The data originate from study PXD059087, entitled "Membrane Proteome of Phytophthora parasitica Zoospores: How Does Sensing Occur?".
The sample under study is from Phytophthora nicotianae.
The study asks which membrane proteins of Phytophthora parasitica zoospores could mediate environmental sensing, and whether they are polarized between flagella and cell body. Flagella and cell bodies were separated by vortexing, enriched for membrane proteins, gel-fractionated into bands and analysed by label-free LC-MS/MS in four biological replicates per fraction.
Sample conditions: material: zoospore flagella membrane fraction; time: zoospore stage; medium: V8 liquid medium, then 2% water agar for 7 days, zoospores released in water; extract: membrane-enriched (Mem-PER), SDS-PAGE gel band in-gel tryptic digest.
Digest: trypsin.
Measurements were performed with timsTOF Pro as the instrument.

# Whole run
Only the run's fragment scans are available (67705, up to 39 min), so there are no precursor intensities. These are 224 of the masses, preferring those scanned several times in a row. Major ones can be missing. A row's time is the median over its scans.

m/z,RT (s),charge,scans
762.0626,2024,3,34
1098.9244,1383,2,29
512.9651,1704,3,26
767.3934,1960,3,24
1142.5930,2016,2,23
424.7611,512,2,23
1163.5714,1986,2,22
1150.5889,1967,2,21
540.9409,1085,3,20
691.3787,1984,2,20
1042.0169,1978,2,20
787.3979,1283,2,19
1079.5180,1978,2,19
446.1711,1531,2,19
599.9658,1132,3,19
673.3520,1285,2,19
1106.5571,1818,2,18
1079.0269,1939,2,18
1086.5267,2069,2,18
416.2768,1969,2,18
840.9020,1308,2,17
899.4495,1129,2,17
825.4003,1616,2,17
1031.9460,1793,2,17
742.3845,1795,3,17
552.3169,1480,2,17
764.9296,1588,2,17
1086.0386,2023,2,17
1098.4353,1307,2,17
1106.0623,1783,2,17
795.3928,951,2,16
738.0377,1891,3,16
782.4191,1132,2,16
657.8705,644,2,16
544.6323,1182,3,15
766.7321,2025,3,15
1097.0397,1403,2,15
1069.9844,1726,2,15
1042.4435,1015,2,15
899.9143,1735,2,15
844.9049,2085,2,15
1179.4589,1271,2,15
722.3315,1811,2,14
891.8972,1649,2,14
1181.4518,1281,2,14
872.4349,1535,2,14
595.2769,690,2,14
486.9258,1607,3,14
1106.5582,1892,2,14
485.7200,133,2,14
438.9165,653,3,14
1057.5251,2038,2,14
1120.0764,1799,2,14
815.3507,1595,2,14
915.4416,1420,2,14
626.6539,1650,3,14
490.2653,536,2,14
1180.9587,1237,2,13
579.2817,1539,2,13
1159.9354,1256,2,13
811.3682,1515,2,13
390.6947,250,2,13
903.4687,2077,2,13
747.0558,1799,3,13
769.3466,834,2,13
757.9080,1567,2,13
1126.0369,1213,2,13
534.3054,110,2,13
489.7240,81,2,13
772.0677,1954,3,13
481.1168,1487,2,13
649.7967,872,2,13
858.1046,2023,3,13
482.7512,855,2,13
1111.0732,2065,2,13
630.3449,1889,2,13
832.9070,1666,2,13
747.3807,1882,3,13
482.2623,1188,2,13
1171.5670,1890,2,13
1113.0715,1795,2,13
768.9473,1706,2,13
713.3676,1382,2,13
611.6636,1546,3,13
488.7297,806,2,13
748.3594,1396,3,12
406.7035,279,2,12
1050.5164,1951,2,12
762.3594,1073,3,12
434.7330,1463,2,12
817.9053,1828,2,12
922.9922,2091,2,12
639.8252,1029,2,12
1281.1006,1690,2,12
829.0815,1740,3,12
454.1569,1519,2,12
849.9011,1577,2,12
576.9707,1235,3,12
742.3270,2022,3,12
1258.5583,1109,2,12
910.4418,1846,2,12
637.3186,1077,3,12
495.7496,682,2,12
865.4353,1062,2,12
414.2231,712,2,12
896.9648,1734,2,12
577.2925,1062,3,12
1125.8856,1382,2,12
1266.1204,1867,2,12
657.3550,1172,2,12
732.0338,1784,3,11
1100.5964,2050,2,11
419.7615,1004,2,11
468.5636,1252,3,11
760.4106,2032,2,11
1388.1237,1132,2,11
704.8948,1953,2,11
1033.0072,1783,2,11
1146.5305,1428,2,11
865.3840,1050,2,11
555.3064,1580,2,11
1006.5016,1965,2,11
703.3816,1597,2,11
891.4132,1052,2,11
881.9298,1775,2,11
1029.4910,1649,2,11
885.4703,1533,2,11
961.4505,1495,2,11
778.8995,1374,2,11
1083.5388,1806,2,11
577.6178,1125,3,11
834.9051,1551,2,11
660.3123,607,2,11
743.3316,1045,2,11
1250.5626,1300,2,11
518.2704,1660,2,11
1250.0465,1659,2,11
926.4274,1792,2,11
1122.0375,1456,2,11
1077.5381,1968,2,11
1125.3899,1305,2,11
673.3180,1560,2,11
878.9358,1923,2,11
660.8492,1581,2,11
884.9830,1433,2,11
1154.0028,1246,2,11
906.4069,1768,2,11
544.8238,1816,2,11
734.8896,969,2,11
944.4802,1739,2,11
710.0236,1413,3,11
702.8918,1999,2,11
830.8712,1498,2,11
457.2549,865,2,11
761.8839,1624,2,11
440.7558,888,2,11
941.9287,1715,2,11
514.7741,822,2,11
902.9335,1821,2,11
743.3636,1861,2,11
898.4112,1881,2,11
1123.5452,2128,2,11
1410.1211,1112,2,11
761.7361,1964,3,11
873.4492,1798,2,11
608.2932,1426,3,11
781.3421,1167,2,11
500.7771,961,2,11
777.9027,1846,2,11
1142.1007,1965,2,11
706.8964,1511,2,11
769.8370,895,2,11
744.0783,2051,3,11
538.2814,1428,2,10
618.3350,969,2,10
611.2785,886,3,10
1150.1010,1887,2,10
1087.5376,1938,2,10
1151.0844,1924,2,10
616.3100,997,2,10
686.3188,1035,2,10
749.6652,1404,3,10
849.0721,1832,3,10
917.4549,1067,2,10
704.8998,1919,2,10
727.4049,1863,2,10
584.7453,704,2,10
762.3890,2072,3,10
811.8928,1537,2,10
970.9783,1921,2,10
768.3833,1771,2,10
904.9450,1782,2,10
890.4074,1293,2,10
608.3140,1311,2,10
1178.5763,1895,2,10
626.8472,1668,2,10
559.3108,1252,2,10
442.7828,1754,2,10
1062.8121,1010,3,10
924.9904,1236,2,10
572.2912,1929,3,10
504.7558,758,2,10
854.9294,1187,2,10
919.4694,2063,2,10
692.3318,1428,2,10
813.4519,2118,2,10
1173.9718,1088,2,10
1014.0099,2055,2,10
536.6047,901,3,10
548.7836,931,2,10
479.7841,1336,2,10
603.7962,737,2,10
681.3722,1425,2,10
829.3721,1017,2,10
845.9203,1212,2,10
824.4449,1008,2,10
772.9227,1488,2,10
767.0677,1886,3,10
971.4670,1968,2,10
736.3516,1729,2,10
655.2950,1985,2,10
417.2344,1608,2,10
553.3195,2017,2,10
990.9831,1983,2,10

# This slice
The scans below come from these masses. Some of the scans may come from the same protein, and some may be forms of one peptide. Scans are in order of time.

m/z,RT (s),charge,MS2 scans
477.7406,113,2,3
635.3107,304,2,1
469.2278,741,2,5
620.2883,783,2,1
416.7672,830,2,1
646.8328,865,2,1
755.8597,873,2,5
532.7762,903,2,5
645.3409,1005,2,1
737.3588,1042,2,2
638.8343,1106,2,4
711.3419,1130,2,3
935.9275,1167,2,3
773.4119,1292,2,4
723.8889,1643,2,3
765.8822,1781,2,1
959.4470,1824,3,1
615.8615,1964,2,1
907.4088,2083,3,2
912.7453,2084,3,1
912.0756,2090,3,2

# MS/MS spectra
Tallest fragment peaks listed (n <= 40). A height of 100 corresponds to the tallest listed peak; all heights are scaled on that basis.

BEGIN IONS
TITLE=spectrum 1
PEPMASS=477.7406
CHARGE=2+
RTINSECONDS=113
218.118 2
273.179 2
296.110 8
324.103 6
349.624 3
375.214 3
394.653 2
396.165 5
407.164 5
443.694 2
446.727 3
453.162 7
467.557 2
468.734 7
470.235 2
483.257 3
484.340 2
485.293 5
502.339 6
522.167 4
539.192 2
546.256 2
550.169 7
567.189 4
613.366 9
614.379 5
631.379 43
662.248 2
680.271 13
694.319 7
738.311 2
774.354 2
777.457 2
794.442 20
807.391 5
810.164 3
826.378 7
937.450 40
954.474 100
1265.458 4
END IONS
Peak annotations: 502.34 y4 | 631.38 y5 +E | 794.44 y6 +Y | 324.10 b2 +C[Carbamidomethyl]Y | 567.19 b4 +EN | 680.27 b5 +I | 613.37 y5-H2O | 550.17 b4-NH3 | 296.11 a2 | 539.19 a4 | 468.73 parent-H2O++ | 954.47 parent
Sequences that fit:
* C[Carbamidomethyl]YENIKK, probability 0.99
Protein: Secreted protein (AM587_10007727, A0A0W8CTG8)

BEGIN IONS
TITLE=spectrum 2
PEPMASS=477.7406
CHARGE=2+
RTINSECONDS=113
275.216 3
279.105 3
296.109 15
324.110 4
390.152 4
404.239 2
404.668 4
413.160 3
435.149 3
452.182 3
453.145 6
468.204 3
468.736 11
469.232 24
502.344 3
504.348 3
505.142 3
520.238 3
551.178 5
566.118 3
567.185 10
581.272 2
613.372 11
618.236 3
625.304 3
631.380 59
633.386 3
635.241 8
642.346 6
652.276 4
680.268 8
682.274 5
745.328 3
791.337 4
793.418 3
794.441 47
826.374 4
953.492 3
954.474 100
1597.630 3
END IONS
Same precursor as scan 1 and at about the same time. Shared peaks include that scan's b4, b5, y4, y5 and y6.
Peak annotations: 502.34 y4 | 631.38 y5 +E | 794.44 y6 +Y | 453.15 b3 +C[Carbamidomethyl]YE | 567.19 b4 +N | 680.27 b5 +I | 613.37 y5-H2O | 791.34 b6-NH3 | 296.11 a2 | 652.28 a5 | 468.74 parent-H2O++ | 469.23 parent-NH3++ | 954.47 parent | 520.24 YENI internal
Sequences that fit:
* C[Carbamidomethyl]YENIKK, probability 0.98
Protein: Secreted protein (AM587_10007727, A0A0W8CTG8)

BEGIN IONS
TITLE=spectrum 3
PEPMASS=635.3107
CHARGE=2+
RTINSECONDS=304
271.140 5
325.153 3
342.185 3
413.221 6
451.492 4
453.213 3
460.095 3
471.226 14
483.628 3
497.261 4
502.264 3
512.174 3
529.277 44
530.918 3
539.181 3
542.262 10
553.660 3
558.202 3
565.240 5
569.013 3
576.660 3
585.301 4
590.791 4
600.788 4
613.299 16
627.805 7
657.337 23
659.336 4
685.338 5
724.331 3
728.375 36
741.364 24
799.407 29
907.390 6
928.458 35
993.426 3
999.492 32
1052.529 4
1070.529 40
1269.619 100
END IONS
Peak annotations: -
Sequences that fit: not identified

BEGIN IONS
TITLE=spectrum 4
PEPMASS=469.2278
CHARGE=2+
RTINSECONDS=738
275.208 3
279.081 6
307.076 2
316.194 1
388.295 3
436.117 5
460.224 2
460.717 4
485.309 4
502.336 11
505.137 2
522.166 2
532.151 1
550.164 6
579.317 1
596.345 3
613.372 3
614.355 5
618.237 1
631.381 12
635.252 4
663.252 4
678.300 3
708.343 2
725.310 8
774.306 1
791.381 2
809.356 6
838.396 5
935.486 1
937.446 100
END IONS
Compared with scan 1, this peptide measures about 17.03 Da lighter. Shared peaks include scan 1's y4 and y5. Moved by the same mass: scan 1's b2 to 307.08, b4 to 550.16, b5 to 663.25.
Peak annotations: 275.21 y2 +KK | 388.30 y3 +I | 502.34 y4 +N | 631.38 y5 +E | 316.19 y5++ | 307.08 b2 +C[Pyro-carbamidomethyl]Y | 436.12 b3 +E | 550.16 b4 +N | 663.25 b5 +I | 485.31 y4-NH3 | 613.37 y5-H2O | 614.36 y5-NH3 | 532.15 b4-H2O | 774.31 b6-NH3 | 279.08 a2 | 522.17 a4 | 635.25 a5 | 460.22 parent-H2O++ | 460.72 parent-NH3++ | 937.45 parent
Sequences that fit:
* C[Pyro-carbamidomethyl]YENIKK, probability 0.70
Protein: Secreted protein (AM587_10007727, A0A0W8CTG8), if the peptide is right

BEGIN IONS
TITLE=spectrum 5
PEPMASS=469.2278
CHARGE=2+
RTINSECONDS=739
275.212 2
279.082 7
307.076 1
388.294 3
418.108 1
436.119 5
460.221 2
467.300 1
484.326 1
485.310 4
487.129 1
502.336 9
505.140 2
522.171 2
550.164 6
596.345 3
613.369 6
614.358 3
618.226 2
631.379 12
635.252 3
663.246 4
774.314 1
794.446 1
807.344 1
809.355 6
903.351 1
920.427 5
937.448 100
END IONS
Compared with scan 1, the neutral mass is about 17.03 Da lighter. Shared peaks include that scan's y4, y5 and y6. Moved by the same mass: scan 1's b2 to 307.08, b4 to 550.16, b5 to 663.25.
Peak annotations: 275.21 y2 +KK | 388.29 y3 +I | 502.34 y4 +N | 631.38 y5 +E | 794.45 y6 +Y | 307.08 b2 +C[Pyro-carbamidomethyl]Y | 436.12 b3 +E | 550.16 b4 +N | 663.25 b5 +I | 484.33 y4-H2O | 485.31 y4-NH3 | 613.37 y5-H2O | 614.36 y5-NH3 | 418.11 b3-H2O | 774.31 b6-NH3 | 279.08 a2 | 522.17 a4 | 635.25 a5 | 460.22 parent-H2O++ | 937.45 parent
Sequences that fit:
* C[Pyro-carbamidomethyl]YENIKK, probability 0.90
Protein: Secreted protein (AM587_10007727, A0A0W8CTG8)

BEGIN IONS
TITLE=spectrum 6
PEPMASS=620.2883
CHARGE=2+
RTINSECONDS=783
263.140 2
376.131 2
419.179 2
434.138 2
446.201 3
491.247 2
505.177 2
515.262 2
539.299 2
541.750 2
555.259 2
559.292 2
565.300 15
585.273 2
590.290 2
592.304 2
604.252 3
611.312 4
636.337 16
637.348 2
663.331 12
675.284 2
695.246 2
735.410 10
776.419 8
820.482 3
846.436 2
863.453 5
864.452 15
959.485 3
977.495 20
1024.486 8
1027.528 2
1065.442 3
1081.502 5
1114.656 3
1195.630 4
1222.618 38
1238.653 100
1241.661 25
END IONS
Peak annotations: 565.30 y5 | 636.34 y6 +A | 735.41 y7 +V | 864.45 y8 +E | 1024.49 y9 +C[Carbamidomethyl] | 1081.50 y10 +G | 376.13 b4 | 505.18 b5 +E | 604.25 b6 +V | 675.28 b7 +A | 846.44 y8-H2O | 434.14 SGC[Carbamidomethyl]E internal
Sequences that fit:
* ASGC[Carbamidomethyl]EVAPSSFK, probability 0.99
Protein: Secreted protein (AM587_10007727, A0A0W8CTG8)

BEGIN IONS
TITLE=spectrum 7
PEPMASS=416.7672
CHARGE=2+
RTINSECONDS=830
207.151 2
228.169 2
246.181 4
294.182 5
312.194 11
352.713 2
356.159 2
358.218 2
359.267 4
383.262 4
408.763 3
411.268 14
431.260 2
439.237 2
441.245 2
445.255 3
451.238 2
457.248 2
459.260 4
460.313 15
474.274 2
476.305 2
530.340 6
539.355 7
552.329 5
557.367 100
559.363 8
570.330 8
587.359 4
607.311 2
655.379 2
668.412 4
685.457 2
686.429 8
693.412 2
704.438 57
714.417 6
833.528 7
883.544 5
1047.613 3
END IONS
Peak annotations: 246.18 y2 +VK | 359.27 y3 +L | 460.31 y4 +T | 557.37 y5 +P | 704.44 y6 +F | 474.27 b4 | 587.36 b5 +L | 294.18 b5++ | 686.43 b6 +V | 539.36 y5-H2O | 457.25 b4-NH3 | 570.33 b5-NH3 | 668.41 b6-H2O | 559.36 a5 | 312.19 PTL internal | 459.26 FPTL internal
Sequences that fit:
* KFPTLVK, probability 0.99
Protein: Secreted protein (AM587_10007727, A0A0W8CTG8)

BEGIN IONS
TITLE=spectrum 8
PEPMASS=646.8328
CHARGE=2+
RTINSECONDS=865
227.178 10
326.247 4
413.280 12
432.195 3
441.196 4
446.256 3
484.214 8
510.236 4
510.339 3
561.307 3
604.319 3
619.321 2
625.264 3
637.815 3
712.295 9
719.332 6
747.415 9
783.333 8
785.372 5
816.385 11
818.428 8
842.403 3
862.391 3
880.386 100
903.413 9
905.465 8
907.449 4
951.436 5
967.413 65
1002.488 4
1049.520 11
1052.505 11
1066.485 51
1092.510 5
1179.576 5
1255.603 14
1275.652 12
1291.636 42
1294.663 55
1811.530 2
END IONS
Peak annotations: 510.24 y4 | 625.26 y5 +D | 712.30 y6 +S | 783.33 y7 +A | 880.39 y8 +P | 967.41 y9 +S | 484.21 y9++ | 1066.49 y10 +V | 1179.58 y11 +L | 227.18 b2 +IL | 326.25 b3 +V | 413.28 b4 +S | 719.33 y7-CH4SO | 816.39 y8-CH4SO | 1002.49 y10-CH4SO
Sequences that fit:
* ILVSPASDTSM[Oxidation]R, probability 0.99
Protein: Twitchin (AM587_10015214, A0A0W8D3X8)

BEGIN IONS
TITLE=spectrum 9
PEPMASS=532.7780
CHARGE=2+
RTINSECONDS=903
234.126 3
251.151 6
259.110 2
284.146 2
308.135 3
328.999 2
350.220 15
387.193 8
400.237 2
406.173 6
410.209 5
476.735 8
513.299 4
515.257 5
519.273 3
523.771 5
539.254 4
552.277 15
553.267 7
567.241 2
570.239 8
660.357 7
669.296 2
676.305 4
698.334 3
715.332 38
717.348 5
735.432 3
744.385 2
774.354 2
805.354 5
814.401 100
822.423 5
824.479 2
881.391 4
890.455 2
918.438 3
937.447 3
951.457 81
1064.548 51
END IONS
Peak annotations: 715.33 y5 | 814.40 y6 +V | 951.46 y7 +H | 251.15 b2 +IH | 350.22 b3 +V | 660.36 b5 +YF | 918.44 b7 +EE | 387.19 y3-H2O | 523.77 parent-H2O++ | 1064.55 parent | 410.21 VYF internal | 539.25 VYFE internal
Sequences that fit:
* IHVYFEEK, probability 0.99
Protein: isoleucine--tRNA ligase (L914_11251, W2N3S2)

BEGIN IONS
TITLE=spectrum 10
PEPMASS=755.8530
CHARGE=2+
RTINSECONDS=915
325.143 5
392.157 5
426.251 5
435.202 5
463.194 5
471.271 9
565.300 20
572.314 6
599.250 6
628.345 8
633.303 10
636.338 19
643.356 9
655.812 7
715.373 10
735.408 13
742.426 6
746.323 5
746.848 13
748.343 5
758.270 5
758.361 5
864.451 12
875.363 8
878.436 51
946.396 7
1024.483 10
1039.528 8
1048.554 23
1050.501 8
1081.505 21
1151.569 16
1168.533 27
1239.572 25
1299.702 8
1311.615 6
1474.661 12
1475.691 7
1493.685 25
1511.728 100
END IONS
Relative to scan 6, this peptide measures about 271.13 Da heavier. Shared peaks include that scan's y5, y6, y7, y8, y9 and y10. Moved by the same mass: scan 6's b6 to 875.36 (b9 here), b7 to 946.40 (b10 here).
Peak annotations: 565.30 y5 | 636.34 y6 +A | 735.41 y7 +V | 864.45 y8 +E | 1024.48 y9 +C[Carbamidomethyl] | 1081.51 y10 +G | 1168.53 y11 +S | 1239.57 y12 +A | 655.81 y13++ +A | 875.36 b9 | 946.40 b10 +A | 746.85 parent-H2O++
Sequences that fit:
* EAAASGC[Carbamidomethyl]EVAPSSFK, probability 0.99
Protein: Secreted protein (AM587_10007727, A0A0W8CTG8)

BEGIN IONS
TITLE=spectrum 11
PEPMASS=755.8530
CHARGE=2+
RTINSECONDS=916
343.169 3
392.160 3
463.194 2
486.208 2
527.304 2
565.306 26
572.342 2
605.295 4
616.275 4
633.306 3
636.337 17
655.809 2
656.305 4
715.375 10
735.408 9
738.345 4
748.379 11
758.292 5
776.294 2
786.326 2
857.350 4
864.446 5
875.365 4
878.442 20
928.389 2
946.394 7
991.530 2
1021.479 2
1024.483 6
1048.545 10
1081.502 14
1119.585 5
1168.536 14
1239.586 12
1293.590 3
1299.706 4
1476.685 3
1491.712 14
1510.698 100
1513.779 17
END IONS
Same precursor as scan 10 and at about the same time. The peaks in common include scan 10's y6, y7, y8, y9, y10, y11, y12 and y13++.
Peak annotations: 565.31 y5 | 636.34 y6 +A | 735.41 y7 +V | 864.45 y8 +E | 1024.48 y9 +C[Carbamidomethyl] | 1081.50 y10 +G | 1168.54 y11 +S | 1239.59 y12 +A | 655.81 y13++ +A | 343.17 b4 | 776.29 b8 | 875.37 b9 +V | 946.39 b10 +A | 1293.59 y13-NH3 | 758.29 b8-H2O | 857.35 b9-H2O | 928.39 b10-H2O | 1510.70 parent
Sequences that fit:
* EAAASGC[Carbamidomethyl]EVAPSSFK, probability 0.99
Protein: Secreted protein (AM587_10007727, A0A0W8CTG8)

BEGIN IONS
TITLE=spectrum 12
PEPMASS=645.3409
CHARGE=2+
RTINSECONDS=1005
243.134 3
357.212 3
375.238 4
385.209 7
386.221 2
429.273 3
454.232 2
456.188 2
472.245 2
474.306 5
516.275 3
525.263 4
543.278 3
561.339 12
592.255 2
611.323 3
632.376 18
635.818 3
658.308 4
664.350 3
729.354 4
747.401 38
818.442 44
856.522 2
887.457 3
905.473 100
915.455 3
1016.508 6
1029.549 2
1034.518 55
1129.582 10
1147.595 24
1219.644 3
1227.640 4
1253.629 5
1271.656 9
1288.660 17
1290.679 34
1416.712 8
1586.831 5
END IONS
Peak annotations: 375.24 y3 +TVR | 474.31 y4 +V | 561.34 y5 +S | 632.38 y6 +A | 747.40 y7 +D | 818.44 y8 +A | 905.47 y9 +S | 1034.52 y10 +E | 1147.60 y11 +L | 385.21 b4 | 472.25 b5 +S | 543.28 b6 +A | 658.31 b7 +D | 729.35 b8 +A | 915.46 b10 +SV | 1016.51 b11 +T | 887.46 y9-H2O | 1129.58 y11-H2O | 454.23 b5-H2O | 525.26 b6-H2O | 243.13 LE internal
Sequences that fit:
* AALESADASVTVR, probability 0.99
Protein: isoleucine--tRNA ligase (L914_11251, W2N3S2)

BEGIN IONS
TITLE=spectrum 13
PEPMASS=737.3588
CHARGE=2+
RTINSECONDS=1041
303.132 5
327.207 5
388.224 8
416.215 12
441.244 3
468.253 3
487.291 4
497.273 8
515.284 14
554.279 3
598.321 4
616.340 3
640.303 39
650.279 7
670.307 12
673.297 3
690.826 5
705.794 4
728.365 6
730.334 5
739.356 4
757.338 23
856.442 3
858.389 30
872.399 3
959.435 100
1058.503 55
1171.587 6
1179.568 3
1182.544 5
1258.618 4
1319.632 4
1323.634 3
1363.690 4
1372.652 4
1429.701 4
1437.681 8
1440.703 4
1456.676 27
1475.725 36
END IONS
Peak annotations: 670.31 y6 | 757.34 y7 +S | 858.39 y8 +T | 959.44 y9 +T | 1058.50 y10 +V | 1171.59 y11 +L | 1372.65 y13 +SN | 303.13 b3 +TSN | 416.22 b4 +L | 515.28 b5 +V | 497.27 b5-H2O | 598.32 b6-H2O | 487.29 a5
Sequences that fit:
* TSNLVTTSSDFSSK, probability 0.99
Protein: Twitchin (AM587_10015214, A0A0W8D3X8)

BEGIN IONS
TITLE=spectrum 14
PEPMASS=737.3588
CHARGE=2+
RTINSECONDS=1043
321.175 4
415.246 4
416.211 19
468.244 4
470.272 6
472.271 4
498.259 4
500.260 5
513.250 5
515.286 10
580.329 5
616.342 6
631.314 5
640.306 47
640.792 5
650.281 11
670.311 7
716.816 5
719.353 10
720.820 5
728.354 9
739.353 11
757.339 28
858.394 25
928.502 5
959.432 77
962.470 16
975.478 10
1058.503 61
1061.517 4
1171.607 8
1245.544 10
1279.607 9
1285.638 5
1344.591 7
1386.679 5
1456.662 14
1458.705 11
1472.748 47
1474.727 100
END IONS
The same precursor as scan 13 and at about the same time. Recurring here: that scan's b4, b5, y6, y7, y8, y9, y10 and y11.
Peak annotations: 321.18 y3 +SSK | 468.24 y4 +F | 670.31 y6 +SD | 757.34 y7 +S | 858.39 y8 +T | 959.43 y9 +T | 1058.50 y10 +V | 1171.61 y11 +L | 1285.64 y12 +N | 416.21 b4 | 515.29 b5 +V | 616.34 b6 +T | 498.26 b5-NH3 | 728.35 parent-H2O++
Sequences that fit:
* TSNLVTTSSDFSSK, probability 0.99
Protein: Twitchin (AM587_10015214, A0A0W8D3X8)

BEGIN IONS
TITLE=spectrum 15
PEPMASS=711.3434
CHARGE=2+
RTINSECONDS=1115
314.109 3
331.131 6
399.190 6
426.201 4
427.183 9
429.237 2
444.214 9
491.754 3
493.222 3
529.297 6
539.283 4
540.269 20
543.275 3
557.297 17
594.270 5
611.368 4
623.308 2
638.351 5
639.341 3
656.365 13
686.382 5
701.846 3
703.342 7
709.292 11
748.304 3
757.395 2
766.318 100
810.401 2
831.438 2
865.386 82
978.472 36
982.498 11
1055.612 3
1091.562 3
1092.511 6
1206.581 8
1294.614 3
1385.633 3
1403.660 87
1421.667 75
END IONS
Peak annotations: 493.22 y4 | 594.27 y5 +T | 709.29 y6 +D | 766.32 y7 +G | 865.39 y8 +V | 978.47 y9 +L | 1091.56 y10 +L | 1206.58 y11 +D | 331.13 b3 +QSD | 444.21 b4 +L | 557.30 b5 +L | 656.37 b6 +V | 748.30 y7-H2O | 426.20 b4-H2O | 427.18 b4-NH3 | 539.28 b5-H2O | 540.27 b5-NH3 | 638.35 b6-H2O | 639.34 b6-NH3 | 810.40 b8-H2O | 529.30 a5 | 429.24 SDLL internal
Sequences that fit:
* QSDLLVGDTTGC[Carbamidomethyl]R, probability 0.99
Protein: Twitchin (AM587_10015214, A0A0W8D3X8)

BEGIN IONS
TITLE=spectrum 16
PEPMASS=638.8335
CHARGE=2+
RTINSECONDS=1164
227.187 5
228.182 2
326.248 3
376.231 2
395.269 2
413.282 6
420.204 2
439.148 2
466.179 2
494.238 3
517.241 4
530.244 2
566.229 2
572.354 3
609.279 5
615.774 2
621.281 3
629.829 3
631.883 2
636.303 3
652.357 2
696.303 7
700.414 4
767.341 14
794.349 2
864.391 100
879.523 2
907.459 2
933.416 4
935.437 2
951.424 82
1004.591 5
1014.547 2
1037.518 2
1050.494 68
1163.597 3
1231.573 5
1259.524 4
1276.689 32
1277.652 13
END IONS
Against scan 8, the neutral mass is about 16.00 Da lighter. Recurring here: scan 8's b3 and b4. Moved by the same mass: scan 8's y4 to 494.24, y5 to 609.28, y6 to 696.30, y7 to 767.34, y8 to 864.39.
Peak annotations: 494.24 y4 | 609.28 y5 +D | 696.30 y6 +S | 767.34 y7 +A | 864.39 y8 +P | 951.42 y9 +S | 1050.49 y10 +V | 1163.60 y11 +L | 326.25 b3 +ILV | 413.28 b4 +S | 933.42 y9-H2O | 517.24 y10-NH3++ | 395.27 b4-H2O | 629.83 parent-H2O++
Sequences that fit:
* ILVSPASDTSMR, probability 0.99
Protein: Twitchin (AM587_10015214, A0A0W8D3X8)

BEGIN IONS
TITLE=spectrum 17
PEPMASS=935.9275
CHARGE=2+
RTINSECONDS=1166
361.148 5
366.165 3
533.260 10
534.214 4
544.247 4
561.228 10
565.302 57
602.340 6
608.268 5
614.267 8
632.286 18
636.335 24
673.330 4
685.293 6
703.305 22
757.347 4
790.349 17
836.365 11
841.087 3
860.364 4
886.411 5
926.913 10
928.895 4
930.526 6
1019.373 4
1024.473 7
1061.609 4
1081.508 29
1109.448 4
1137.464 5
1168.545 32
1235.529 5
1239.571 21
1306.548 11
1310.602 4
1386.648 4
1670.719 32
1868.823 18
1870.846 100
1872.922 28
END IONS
Compared with scan 10, this peptide measures about 360.15 Da heavier. Recurring here: scan 10's y5, y6, y9, y10, y11 and y12. Shifted by that mass: scan 10's b10 to 1306.55 (b13 here).
Peak annotations: 565.30 y5 | 636.34 y6 +A | 1024.47 y9 +C[Carbamidomethyl]EV | 1081.51 y10 +G | 1168.55 y11 +S | 1239.57 y12 +A | 1310.60 y13 +A | 1670.72 y16 +C[Carbamidomethyl]EA | 361.15 b3 +TVC[Carbamidomethyl] | 561.23 b5 +EA | 703.31 b7 +AA | 790.35 b8 +S | 1306.55 b13 | 614.27 b6-H2O | 685.29 b7-H2O | 926.91 parent-H2O++ | 1870.85 parent
Sequences that fit:
* TVC[Carbamidomethyl]EAAASGC[Carbamidomethyl]EVAPSSFK, probability 0.99
Protein: Secreted protein (AM587_10007727, A0A0W8CTG8)

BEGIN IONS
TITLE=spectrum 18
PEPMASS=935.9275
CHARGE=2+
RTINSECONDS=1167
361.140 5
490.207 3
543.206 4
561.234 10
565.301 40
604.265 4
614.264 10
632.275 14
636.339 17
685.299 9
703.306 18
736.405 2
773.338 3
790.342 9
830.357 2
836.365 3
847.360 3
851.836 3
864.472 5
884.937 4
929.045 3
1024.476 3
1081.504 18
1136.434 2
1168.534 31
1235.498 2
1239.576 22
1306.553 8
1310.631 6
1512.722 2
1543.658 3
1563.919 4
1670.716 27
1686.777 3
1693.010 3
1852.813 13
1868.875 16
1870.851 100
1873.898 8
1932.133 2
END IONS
Same precursor as scan 17 and at about the same time. Recurring here: scan 17's b13, y5, y6, y9, y10, y11, y12 and y16.
Peak annotations: 565.30 y5 | 636.34 y6 +A | 1024.48 y9 +C[Carbamidomethyl]EV | 1081.50 y10 +G | 1168.53 y11 +S | 1239.58 y12 +A | 1670.72 y16 | 561.23 b5 | 632.28 b6 +A | 703.31 b7 +A | 790.34 b8 +S | 847.36 b9 +G | 1136.43 b11 +C[Carbamidomethyl]E | 1235.50 b12 +V | 1306.55 b13 +A | 614.26 b6-H2O | 685.30 b7-H2O
Sequences that fit:
* TVC[Carbamidomethyl]EAAASGC[Carbamidomethyl]EVAPSSFK, probability 0.99
Protein: Secreted protein (AM587_10007727, A0A0W8CTG8)

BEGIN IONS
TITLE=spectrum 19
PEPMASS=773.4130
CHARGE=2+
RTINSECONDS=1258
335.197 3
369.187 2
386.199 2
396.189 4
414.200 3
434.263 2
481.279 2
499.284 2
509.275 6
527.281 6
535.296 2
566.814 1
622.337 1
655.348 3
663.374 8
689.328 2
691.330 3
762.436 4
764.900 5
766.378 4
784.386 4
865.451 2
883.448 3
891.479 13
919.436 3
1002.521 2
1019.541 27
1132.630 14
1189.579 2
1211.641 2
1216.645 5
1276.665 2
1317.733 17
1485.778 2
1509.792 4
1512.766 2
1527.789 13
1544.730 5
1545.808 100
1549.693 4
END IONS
Peak annotations: 335.20 y3 +STK | 434.26 y4 +V | 663.37 y6 +QT | 762.44 y7 +V | 891.48 y8 +E | 1019.54 y9 +Q | 1132.63 y10 +I | 566.81 y10++ | 414.20 b5 | 527.28 b6 +I | 655.35 b7 +Q | 784.39 b8 +E | 883.45 b9 +V | 1211.64 b12 +QTV | 1002.52 y9-NH3 | 622.34 y12-NH3++ | 396.19 b5-H2O | 509.28 b6-H2O | 766.38 b8-H2O | 865.45 b9-H2O | 764.90 parent-NH3++ | 1545.81 parent
Sequences that fit:
* EVGGAIQEVQTVSTK, probability 0.99
Protein: Twitchin (AM587_10015214, A0A0W8D3X8)

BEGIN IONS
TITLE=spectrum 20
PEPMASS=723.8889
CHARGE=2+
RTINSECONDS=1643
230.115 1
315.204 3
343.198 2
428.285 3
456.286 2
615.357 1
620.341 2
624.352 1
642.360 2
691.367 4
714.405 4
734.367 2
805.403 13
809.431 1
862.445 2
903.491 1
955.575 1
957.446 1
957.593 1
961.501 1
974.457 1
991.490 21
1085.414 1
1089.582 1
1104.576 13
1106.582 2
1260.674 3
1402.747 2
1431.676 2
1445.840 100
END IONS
Peak annotations: 691.37 y7 | 805.40 y8 +N | 991.49 y9 +W | 1104.58 y10 +L | 230.12 b3 +TGA | 343.20 b4 +I | 456.29 b5 +L | 642.36 b6 +W | 974.46 y9-NH3 | 624.35 b6-H2O | 809.43 b8-H2O | 315.20 a4
Sequences that fit:
* TGAILWNADASTVK, probability 0.90
Protein: Twitchin (AM587_10015214, A0A0W8D3X8)

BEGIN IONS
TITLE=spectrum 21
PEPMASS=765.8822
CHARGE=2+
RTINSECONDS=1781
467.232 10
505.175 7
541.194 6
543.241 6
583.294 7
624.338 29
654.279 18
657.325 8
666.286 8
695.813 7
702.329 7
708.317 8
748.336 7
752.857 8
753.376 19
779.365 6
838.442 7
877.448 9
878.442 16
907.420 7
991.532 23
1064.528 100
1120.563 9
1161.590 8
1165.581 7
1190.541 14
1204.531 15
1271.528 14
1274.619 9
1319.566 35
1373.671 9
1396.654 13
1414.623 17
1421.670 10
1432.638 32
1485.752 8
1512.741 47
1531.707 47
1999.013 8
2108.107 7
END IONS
Peak annotations: 624.34 y6 | 838.44 y8 +DV | 1064.53 y10 +PE | 1165.58 y11 +T | 583.29 y11++ | 467.23 b4 | 907.42 b8
Sequences that fit:
* AFFTPEDVPGPPEK, probability 0.80
Protein: Twitchin (AM587_10015214, A0A0W8D3X8), if the peptide is right

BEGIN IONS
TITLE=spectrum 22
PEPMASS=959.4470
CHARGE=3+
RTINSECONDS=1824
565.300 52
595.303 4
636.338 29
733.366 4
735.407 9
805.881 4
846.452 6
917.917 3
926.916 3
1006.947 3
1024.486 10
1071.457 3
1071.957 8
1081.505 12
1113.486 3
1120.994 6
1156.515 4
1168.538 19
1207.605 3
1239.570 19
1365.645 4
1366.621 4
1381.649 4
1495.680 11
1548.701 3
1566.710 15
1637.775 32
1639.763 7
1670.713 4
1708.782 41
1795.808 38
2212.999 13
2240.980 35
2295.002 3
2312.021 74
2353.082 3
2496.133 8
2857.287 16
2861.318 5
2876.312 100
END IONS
Relative to scan 17, the neutral mass is about 1005.48 Da heavier. Shared peaks include that scan's y5, y6, y9, y10, y11, y12 and y16. Shifted by that mass: that scan's b3 to 1366.62 (b11 here), b5 to 1566.71 (b13 here), b7 to 1708.78 (b15 here), b8 to 1795.81 (b16 here), b13 to 2312.02 (b21 here).
Peak annotations: 565.30 y5 | 636.34 y6 +A | 735.41 y7 +V | 1024.49 y9 +C[Carbamidomethyl]E | 1081.51 y10 +G | 1168.54 y11 +S | 1239.57 y12 +A | 1381.65 y14 +AA | 1670.71 y16 +C[Carbamidomethyl]E | 733.37 b6 | 846.45 b7 +I | 1366.62 b11 | 1495.68 b12 +E | 1566.71 b13 +A | 1708.78 b15 +AA | 1795.81 b16 +S | 926.92 b17++ +G | 1006.95 b18++ +C[Carbamidomethyl] | 1071.46 b19++ +E | 2240.98 b20 +V | 1120.99 b20++ | 2312.02 b21 +A | 1156.52 b21++ | 2496.13 b23 +PS | 1548.70 b13-H2O | 917.92 b17-H2O++ | 2295.00 b21-NH3 | 2213.00 a20 | 2876.31 parent | 1071.96 b19++ M+1
Sequences that fit:
* RDLYGQIC[Carbamidomethyl]TVC[Carbamidomethyl]EAAASGC[Carbamidomethyl]EVAPSSFK, probability 0.99
Protein: Secreted protein (AM587_10007727, A0A0W8CTG8)

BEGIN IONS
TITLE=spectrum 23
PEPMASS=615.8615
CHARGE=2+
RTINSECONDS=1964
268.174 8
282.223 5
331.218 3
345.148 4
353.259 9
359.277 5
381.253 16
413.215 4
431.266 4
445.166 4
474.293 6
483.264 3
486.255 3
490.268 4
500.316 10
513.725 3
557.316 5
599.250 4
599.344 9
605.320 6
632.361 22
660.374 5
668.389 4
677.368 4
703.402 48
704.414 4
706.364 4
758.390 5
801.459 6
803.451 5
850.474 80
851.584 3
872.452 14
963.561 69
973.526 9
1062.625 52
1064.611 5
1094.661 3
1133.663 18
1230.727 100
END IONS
Peak annotations: 474.29 y4 | 632.36 y6 +SA | 703.40 y7 +A | 850.47 y8 +F | 963.56 y9 +L | 1062.63 y10 +V | 1133.66 y11 +A | 381.25 b4 | 599.34 b6 +FA | 872.45 b9 +SAD | 668.39 b7-H2O | 353.26 a4 | 431.27 AVLF internal
Sequences that fit:
* PAVLFASADVLK, probability 0.99
Protein: isoleucine--tRNA ligase (L914_11251, W2N3S2)

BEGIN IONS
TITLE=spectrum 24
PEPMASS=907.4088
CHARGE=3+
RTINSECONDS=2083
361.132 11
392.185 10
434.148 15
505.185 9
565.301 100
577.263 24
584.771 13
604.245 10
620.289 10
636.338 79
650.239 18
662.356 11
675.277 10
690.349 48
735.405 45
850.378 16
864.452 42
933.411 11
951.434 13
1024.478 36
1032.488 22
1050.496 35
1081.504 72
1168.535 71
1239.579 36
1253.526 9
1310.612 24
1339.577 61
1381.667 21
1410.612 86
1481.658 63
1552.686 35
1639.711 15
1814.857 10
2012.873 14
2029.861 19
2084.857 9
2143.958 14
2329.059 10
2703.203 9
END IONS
Relative to scan 22, this peptide measures about 156.11 Da lighter. Shared peaks include that scan's y5, y6, y7, y9, y10, y11, y12 and y14. Moved by the same mass: scan 22's b6 to 577.26 (b5 here), b7 to 690.35 (b6 here), b12 to 1339.58 (b11 here), b13 to 1410.61 (b12 here), b15 to 1552.69 (b14 here).
Peak annotations: 565.30 y5 | 636.34 y6 +A | 735.41 y7 +V | 864.45 y8 +E | 1024.48 y9 +C[Carbamidomethyl] | 1081.50 y10 +G | 1168.54 y11 +S | 584.77 y11++ | 1239.58 y12 +A | 620.29 y12++ | 1310.61 y13 +A | 1381.67 y14 +A | 2143.96 y20 | 2329.06 y22 +GQ | 392.19 b3 +DLY | 577.26 b5 +GQ | 690.35 b6 +I | 850.38 b7 +C[Carbamidomethyl] | 951.43 b8 +T | 1050.50 b9 +V | 1339.58 b11 +C[Carbamidomethyl]E | 1410.61 b12 +A | 1481.66 b13 +A | 1552.69 b14 +A | 1639.71 b15 +S | 2084.86 b19 | 2012.87 y19-H2O | 933.41 b8-H2O | 1032.49 b9-H2O | 662.36 a6
Sequences that fit:
* DLYGQIC[Carbamidomethyl]TVC[Carbamidomethyl]EAAASGC[Carbamidomethyl]EVAPSSFK, probability 0.99
Protein: Secreted protein (AM587_10007727, A0A0W8CTG8)

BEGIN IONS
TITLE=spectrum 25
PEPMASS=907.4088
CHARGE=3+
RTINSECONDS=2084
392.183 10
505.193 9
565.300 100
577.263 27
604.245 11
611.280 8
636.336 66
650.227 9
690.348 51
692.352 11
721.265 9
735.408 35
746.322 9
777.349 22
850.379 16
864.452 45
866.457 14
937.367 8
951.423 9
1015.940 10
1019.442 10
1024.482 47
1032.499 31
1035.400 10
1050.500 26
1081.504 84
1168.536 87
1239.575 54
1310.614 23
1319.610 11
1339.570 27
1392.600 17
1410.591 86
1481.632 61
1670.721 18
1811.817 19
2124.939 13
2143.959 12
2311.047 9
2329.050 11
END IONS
The same precursor as scan 24 and at about the same time. Shared peaks include that scan's y8, y9, y10, y11, y12, y13, y20 and y22.
Peak annotations: 565.30 y5 | 636.34 y6 +A | 735.41 y7 +V | 864.45 y8 +E | 1024.48 y9 +C[Carbamidomethyl] | 1081.50 y10 +G | 1168.54 y11 +S | 1239.58 y12 +A | 1310.61 y13 +A | 1670.72 y16 +C[Carbamidomethyl]EA | 1015.94 y19++ +C[Carbamidomethyl]TV | 2143.96 y20 +I | 2329.05 y22 +GQ | 392.18 b3 +DLY | 577.26 b5 +GQ | 690.35 b6 +I | 850.38 b7 +C[Carbamidomethyl] | 951.42 b8 +T | 1050.50 b9 +V | 1339.57 b11 +C[Carbamidomethyl]E | 1481.63 b13 +AA | 611.28 y12-H2O++ | 2311.05 y22-H2O | 1392.60 b12-H2O
Sequences that fit:
* DLYGQIC[Carbamidomethyl]TVC[Carbamidomethyl]EAAASGC[Carbamidomethyl]EVAPSSFK, probability 0.99
Protein: Secreted protein (AM587_10007727, A0A0W8CTG8)

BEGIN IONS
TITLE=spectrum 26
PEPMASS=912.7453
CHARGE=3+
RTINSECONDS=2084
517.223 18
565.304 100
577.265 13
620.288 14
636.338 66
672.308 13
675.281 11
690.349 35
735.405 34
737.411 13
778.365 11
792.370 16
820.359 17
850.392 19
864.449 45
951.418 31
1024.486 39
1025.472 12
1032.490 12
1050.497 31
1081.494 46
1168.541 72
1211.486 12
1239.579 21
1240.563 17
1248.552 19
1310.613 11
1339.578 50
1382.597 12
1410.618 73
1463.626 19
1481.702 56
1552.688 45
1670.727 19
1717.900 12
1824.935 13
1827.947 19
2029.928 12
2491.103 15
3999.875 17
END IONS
Peak annotations: -
Sequences that fit: unknown

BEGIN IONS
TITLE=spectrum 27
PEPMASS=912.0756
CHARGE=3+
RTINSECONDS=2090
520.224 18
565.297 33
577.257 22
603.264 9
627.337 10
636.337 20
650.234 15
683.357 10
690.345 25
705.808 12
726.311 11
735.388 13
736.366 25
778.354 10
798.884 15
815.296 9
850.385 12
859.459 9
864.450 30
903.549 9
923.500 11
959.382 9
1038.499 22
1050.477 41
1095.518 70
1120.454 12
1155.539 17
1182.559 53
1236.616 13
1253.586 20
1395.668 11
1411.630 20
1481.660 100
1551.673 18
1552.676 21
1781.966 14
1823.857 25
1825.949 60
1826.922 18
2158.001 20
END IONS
Compared with scan 24, the neutral mass is about 14.00 Da heavier. Recurring here: that scan's b6, b7, b9, b13, b14, y5, y6 and y8. Moved by the same mass: scan 24's y9 to 1038.50, y10 to 1095.52, y11 to 1182.56, y12 to 1253.59, y14 to 1395.67.
Peak annotations: 565.30 y5 | 636.34 y6 +A | 864.45 y8 +EV | 1038.50 y9 +C[Propionamide] | 1095.52 y10 +G | 1182.56 y11 +S | 1253.59 y12 +A | 1395.67 y14 +AA | 2158.00 y20 | 577.26 b5 | 690.35 b6 +I | 850.39 b7 +C[Carbamidomethyl] | 1050.48 b9 +TV | 1481.66 b13 | 1552.68 b14 +A
Sequences that fit:
* DLYGQIC[Carbamidomethyl]TVC[Carbamidomethyl]EAAASGC[Propionamide]EVAPSSFK, probability 0.90
Protein: Secreted protein (AM587_10007727, A0A0W8CTG8)

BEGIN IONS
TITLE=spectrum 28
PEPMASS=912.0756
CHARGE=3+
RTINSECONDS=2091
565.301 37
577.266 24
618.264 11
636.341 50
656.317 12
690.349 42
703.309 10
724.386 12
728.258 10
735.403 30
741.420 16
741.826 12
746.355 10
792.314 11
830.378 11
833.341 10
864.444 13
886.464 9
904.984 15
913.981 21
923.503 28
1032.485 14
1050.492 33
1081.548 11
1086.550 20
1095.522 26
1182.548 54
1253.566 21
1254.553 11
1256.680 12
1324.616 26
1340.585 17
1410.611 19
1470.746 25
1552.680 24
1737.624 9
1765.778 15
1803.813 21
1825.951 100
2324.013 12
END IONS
Peak annotations: 565.30 y5 | 636.34 y6 +A | 735.40 y7 +V | 864.44 y8 +E | 1095.52 y10 +GC[Propionamide] | 1182.55 y11 +S | 1253.57 y12 +A | 1324.62 y13 +A | 577.27 b5 | 690.35 b6 +I | 1050.49 b9 +C[Carbamidomethyl]TV | 1410.61 b12 +C[Carbamidomethyl]EA | 1552.68 b14 +AA | 1765.78 y17-H2O | 833.34 b7-NH3 | 1032.49 b9-H2O
Sequences that fit:
* DLYGQIC[Carbamidomethyl]TVC[Carbamidomethyl]EAAASGC[Propionamide]EVAPSSFK, probability 0.40
Protein: Secreted protein (AM587_10007727, A0A0W8CTG8), if the peptide is right

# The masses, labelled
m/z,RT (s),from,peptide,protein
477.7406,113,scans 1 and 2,C[Carbamidomethyl]YENIKK,Secreted protein (A0A0W8CTG8)
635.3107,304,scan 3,unknown,-
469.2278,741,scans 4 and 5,C[Pyro-carbamidomethyl]YENIKK,Secreted protein (A0A0W8CTG8)
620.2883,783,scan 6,ASGC[Carbamidomethyl]EVAPSSFK,Secreted protein (A0A0W8CTG8)
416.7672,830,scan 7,KFPTLVK,Secreted protein (A0A0W8CTG8)
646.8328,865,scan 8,ILVSPASDTSM[Oxidation]R,Twitchin (A0A0W8D3X8)
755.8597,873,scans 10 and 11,EAAASGC[Carbamidomethyl]EVAPSSFK,Secreted protein (A0A0W8CTG8)
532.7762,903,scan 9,IHVYFEEK,isoleucine--tRNA ligase (W2N3S2)
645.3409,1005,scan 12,AALESADASVTVR,isoleucine--tRNA ligase (W2N3S2)
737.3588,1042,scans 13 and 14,TSNLVTTSSDFSSK,Twitchin (A0A0W8D3X8)
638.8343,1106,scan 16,ILVSPASDTSMR,Twitchin (A0A0W8D3X8)
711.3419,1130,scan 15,QSDLLVGDTTGC[Carbamidomethyl]R,Twitchin (A0A0W8D3X8)
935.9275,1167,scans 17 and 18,TVC[Carbamidomethyl]EAAASGC[Carbamidomethyl]EVAPSSFK,Secreted protein (A0A0W8CTG8)
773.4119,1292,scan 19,EVGGAIQEVQTVSTK,Twitchin (A0A0W8D3X8)
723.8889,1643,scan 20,TGAILWNADASTVK,Twitchin (A0A0W8D3X8)
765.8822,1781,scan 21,AFFTPEDVPGPPEK (uncertain),"Twitchin (A0A0W8D3X8), if the peptide is right"
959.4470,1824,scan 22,RDLYGQIC[Carbamidomethyl]TVC[Carbamidomethyl]EAAASGC[Carbamidomethyl]EVAPSSFK,Secreted protein (A0A0W8CTG8)
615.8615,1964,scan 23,PAVLFASADVLK,isoleucine--tRNA ligase (W2N3S2)
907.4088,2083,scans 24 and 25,DLYGQIC[Carbamidomethyl]TVC[Carbamidomethyl]EAAASGC[Carbamidomethyl]EVAPSSFK,Secreted protein (A0A0W8CTG8)
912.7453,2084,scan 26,unknown,-
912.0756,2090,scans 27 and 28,DLYGQIC[Carbamidomethyl]TVC[Carbamidomethyl]EAAASGC[Propionamide]EVAPSSFK,Secreted protein (A0A0W8CTG8)

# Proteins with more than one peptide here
- Scans 1, 2, 5, 6, 7, 10, 11, 17, 18, 22, 24, 25 and 27: 7 peptides of Secreted protein (AM587_10007727, A0A0W8CTG8). These scans cover residues 350-356 and 366-397 of its 457 residues. Scans 4 and 28 may belong here too.
- Scans 8, 13, 14, 15, 16, 19 and 20: 5 peptides of Twitchin (AM587_10015214, A0A0W8D3X8). These scans cover residues 29-40, 157-169, 309-322, 474-488 and 5048-5061 of its 7384 residues. Scan 21 may belong here too.
- Scans 9, 12 and 23: 3 peptides of isoleucine--tRNA ligase (L914_11251, W2N3S2). These scans cover residues 1026-1033, 1090-1101 and 1126-1138 of its 1175 residues.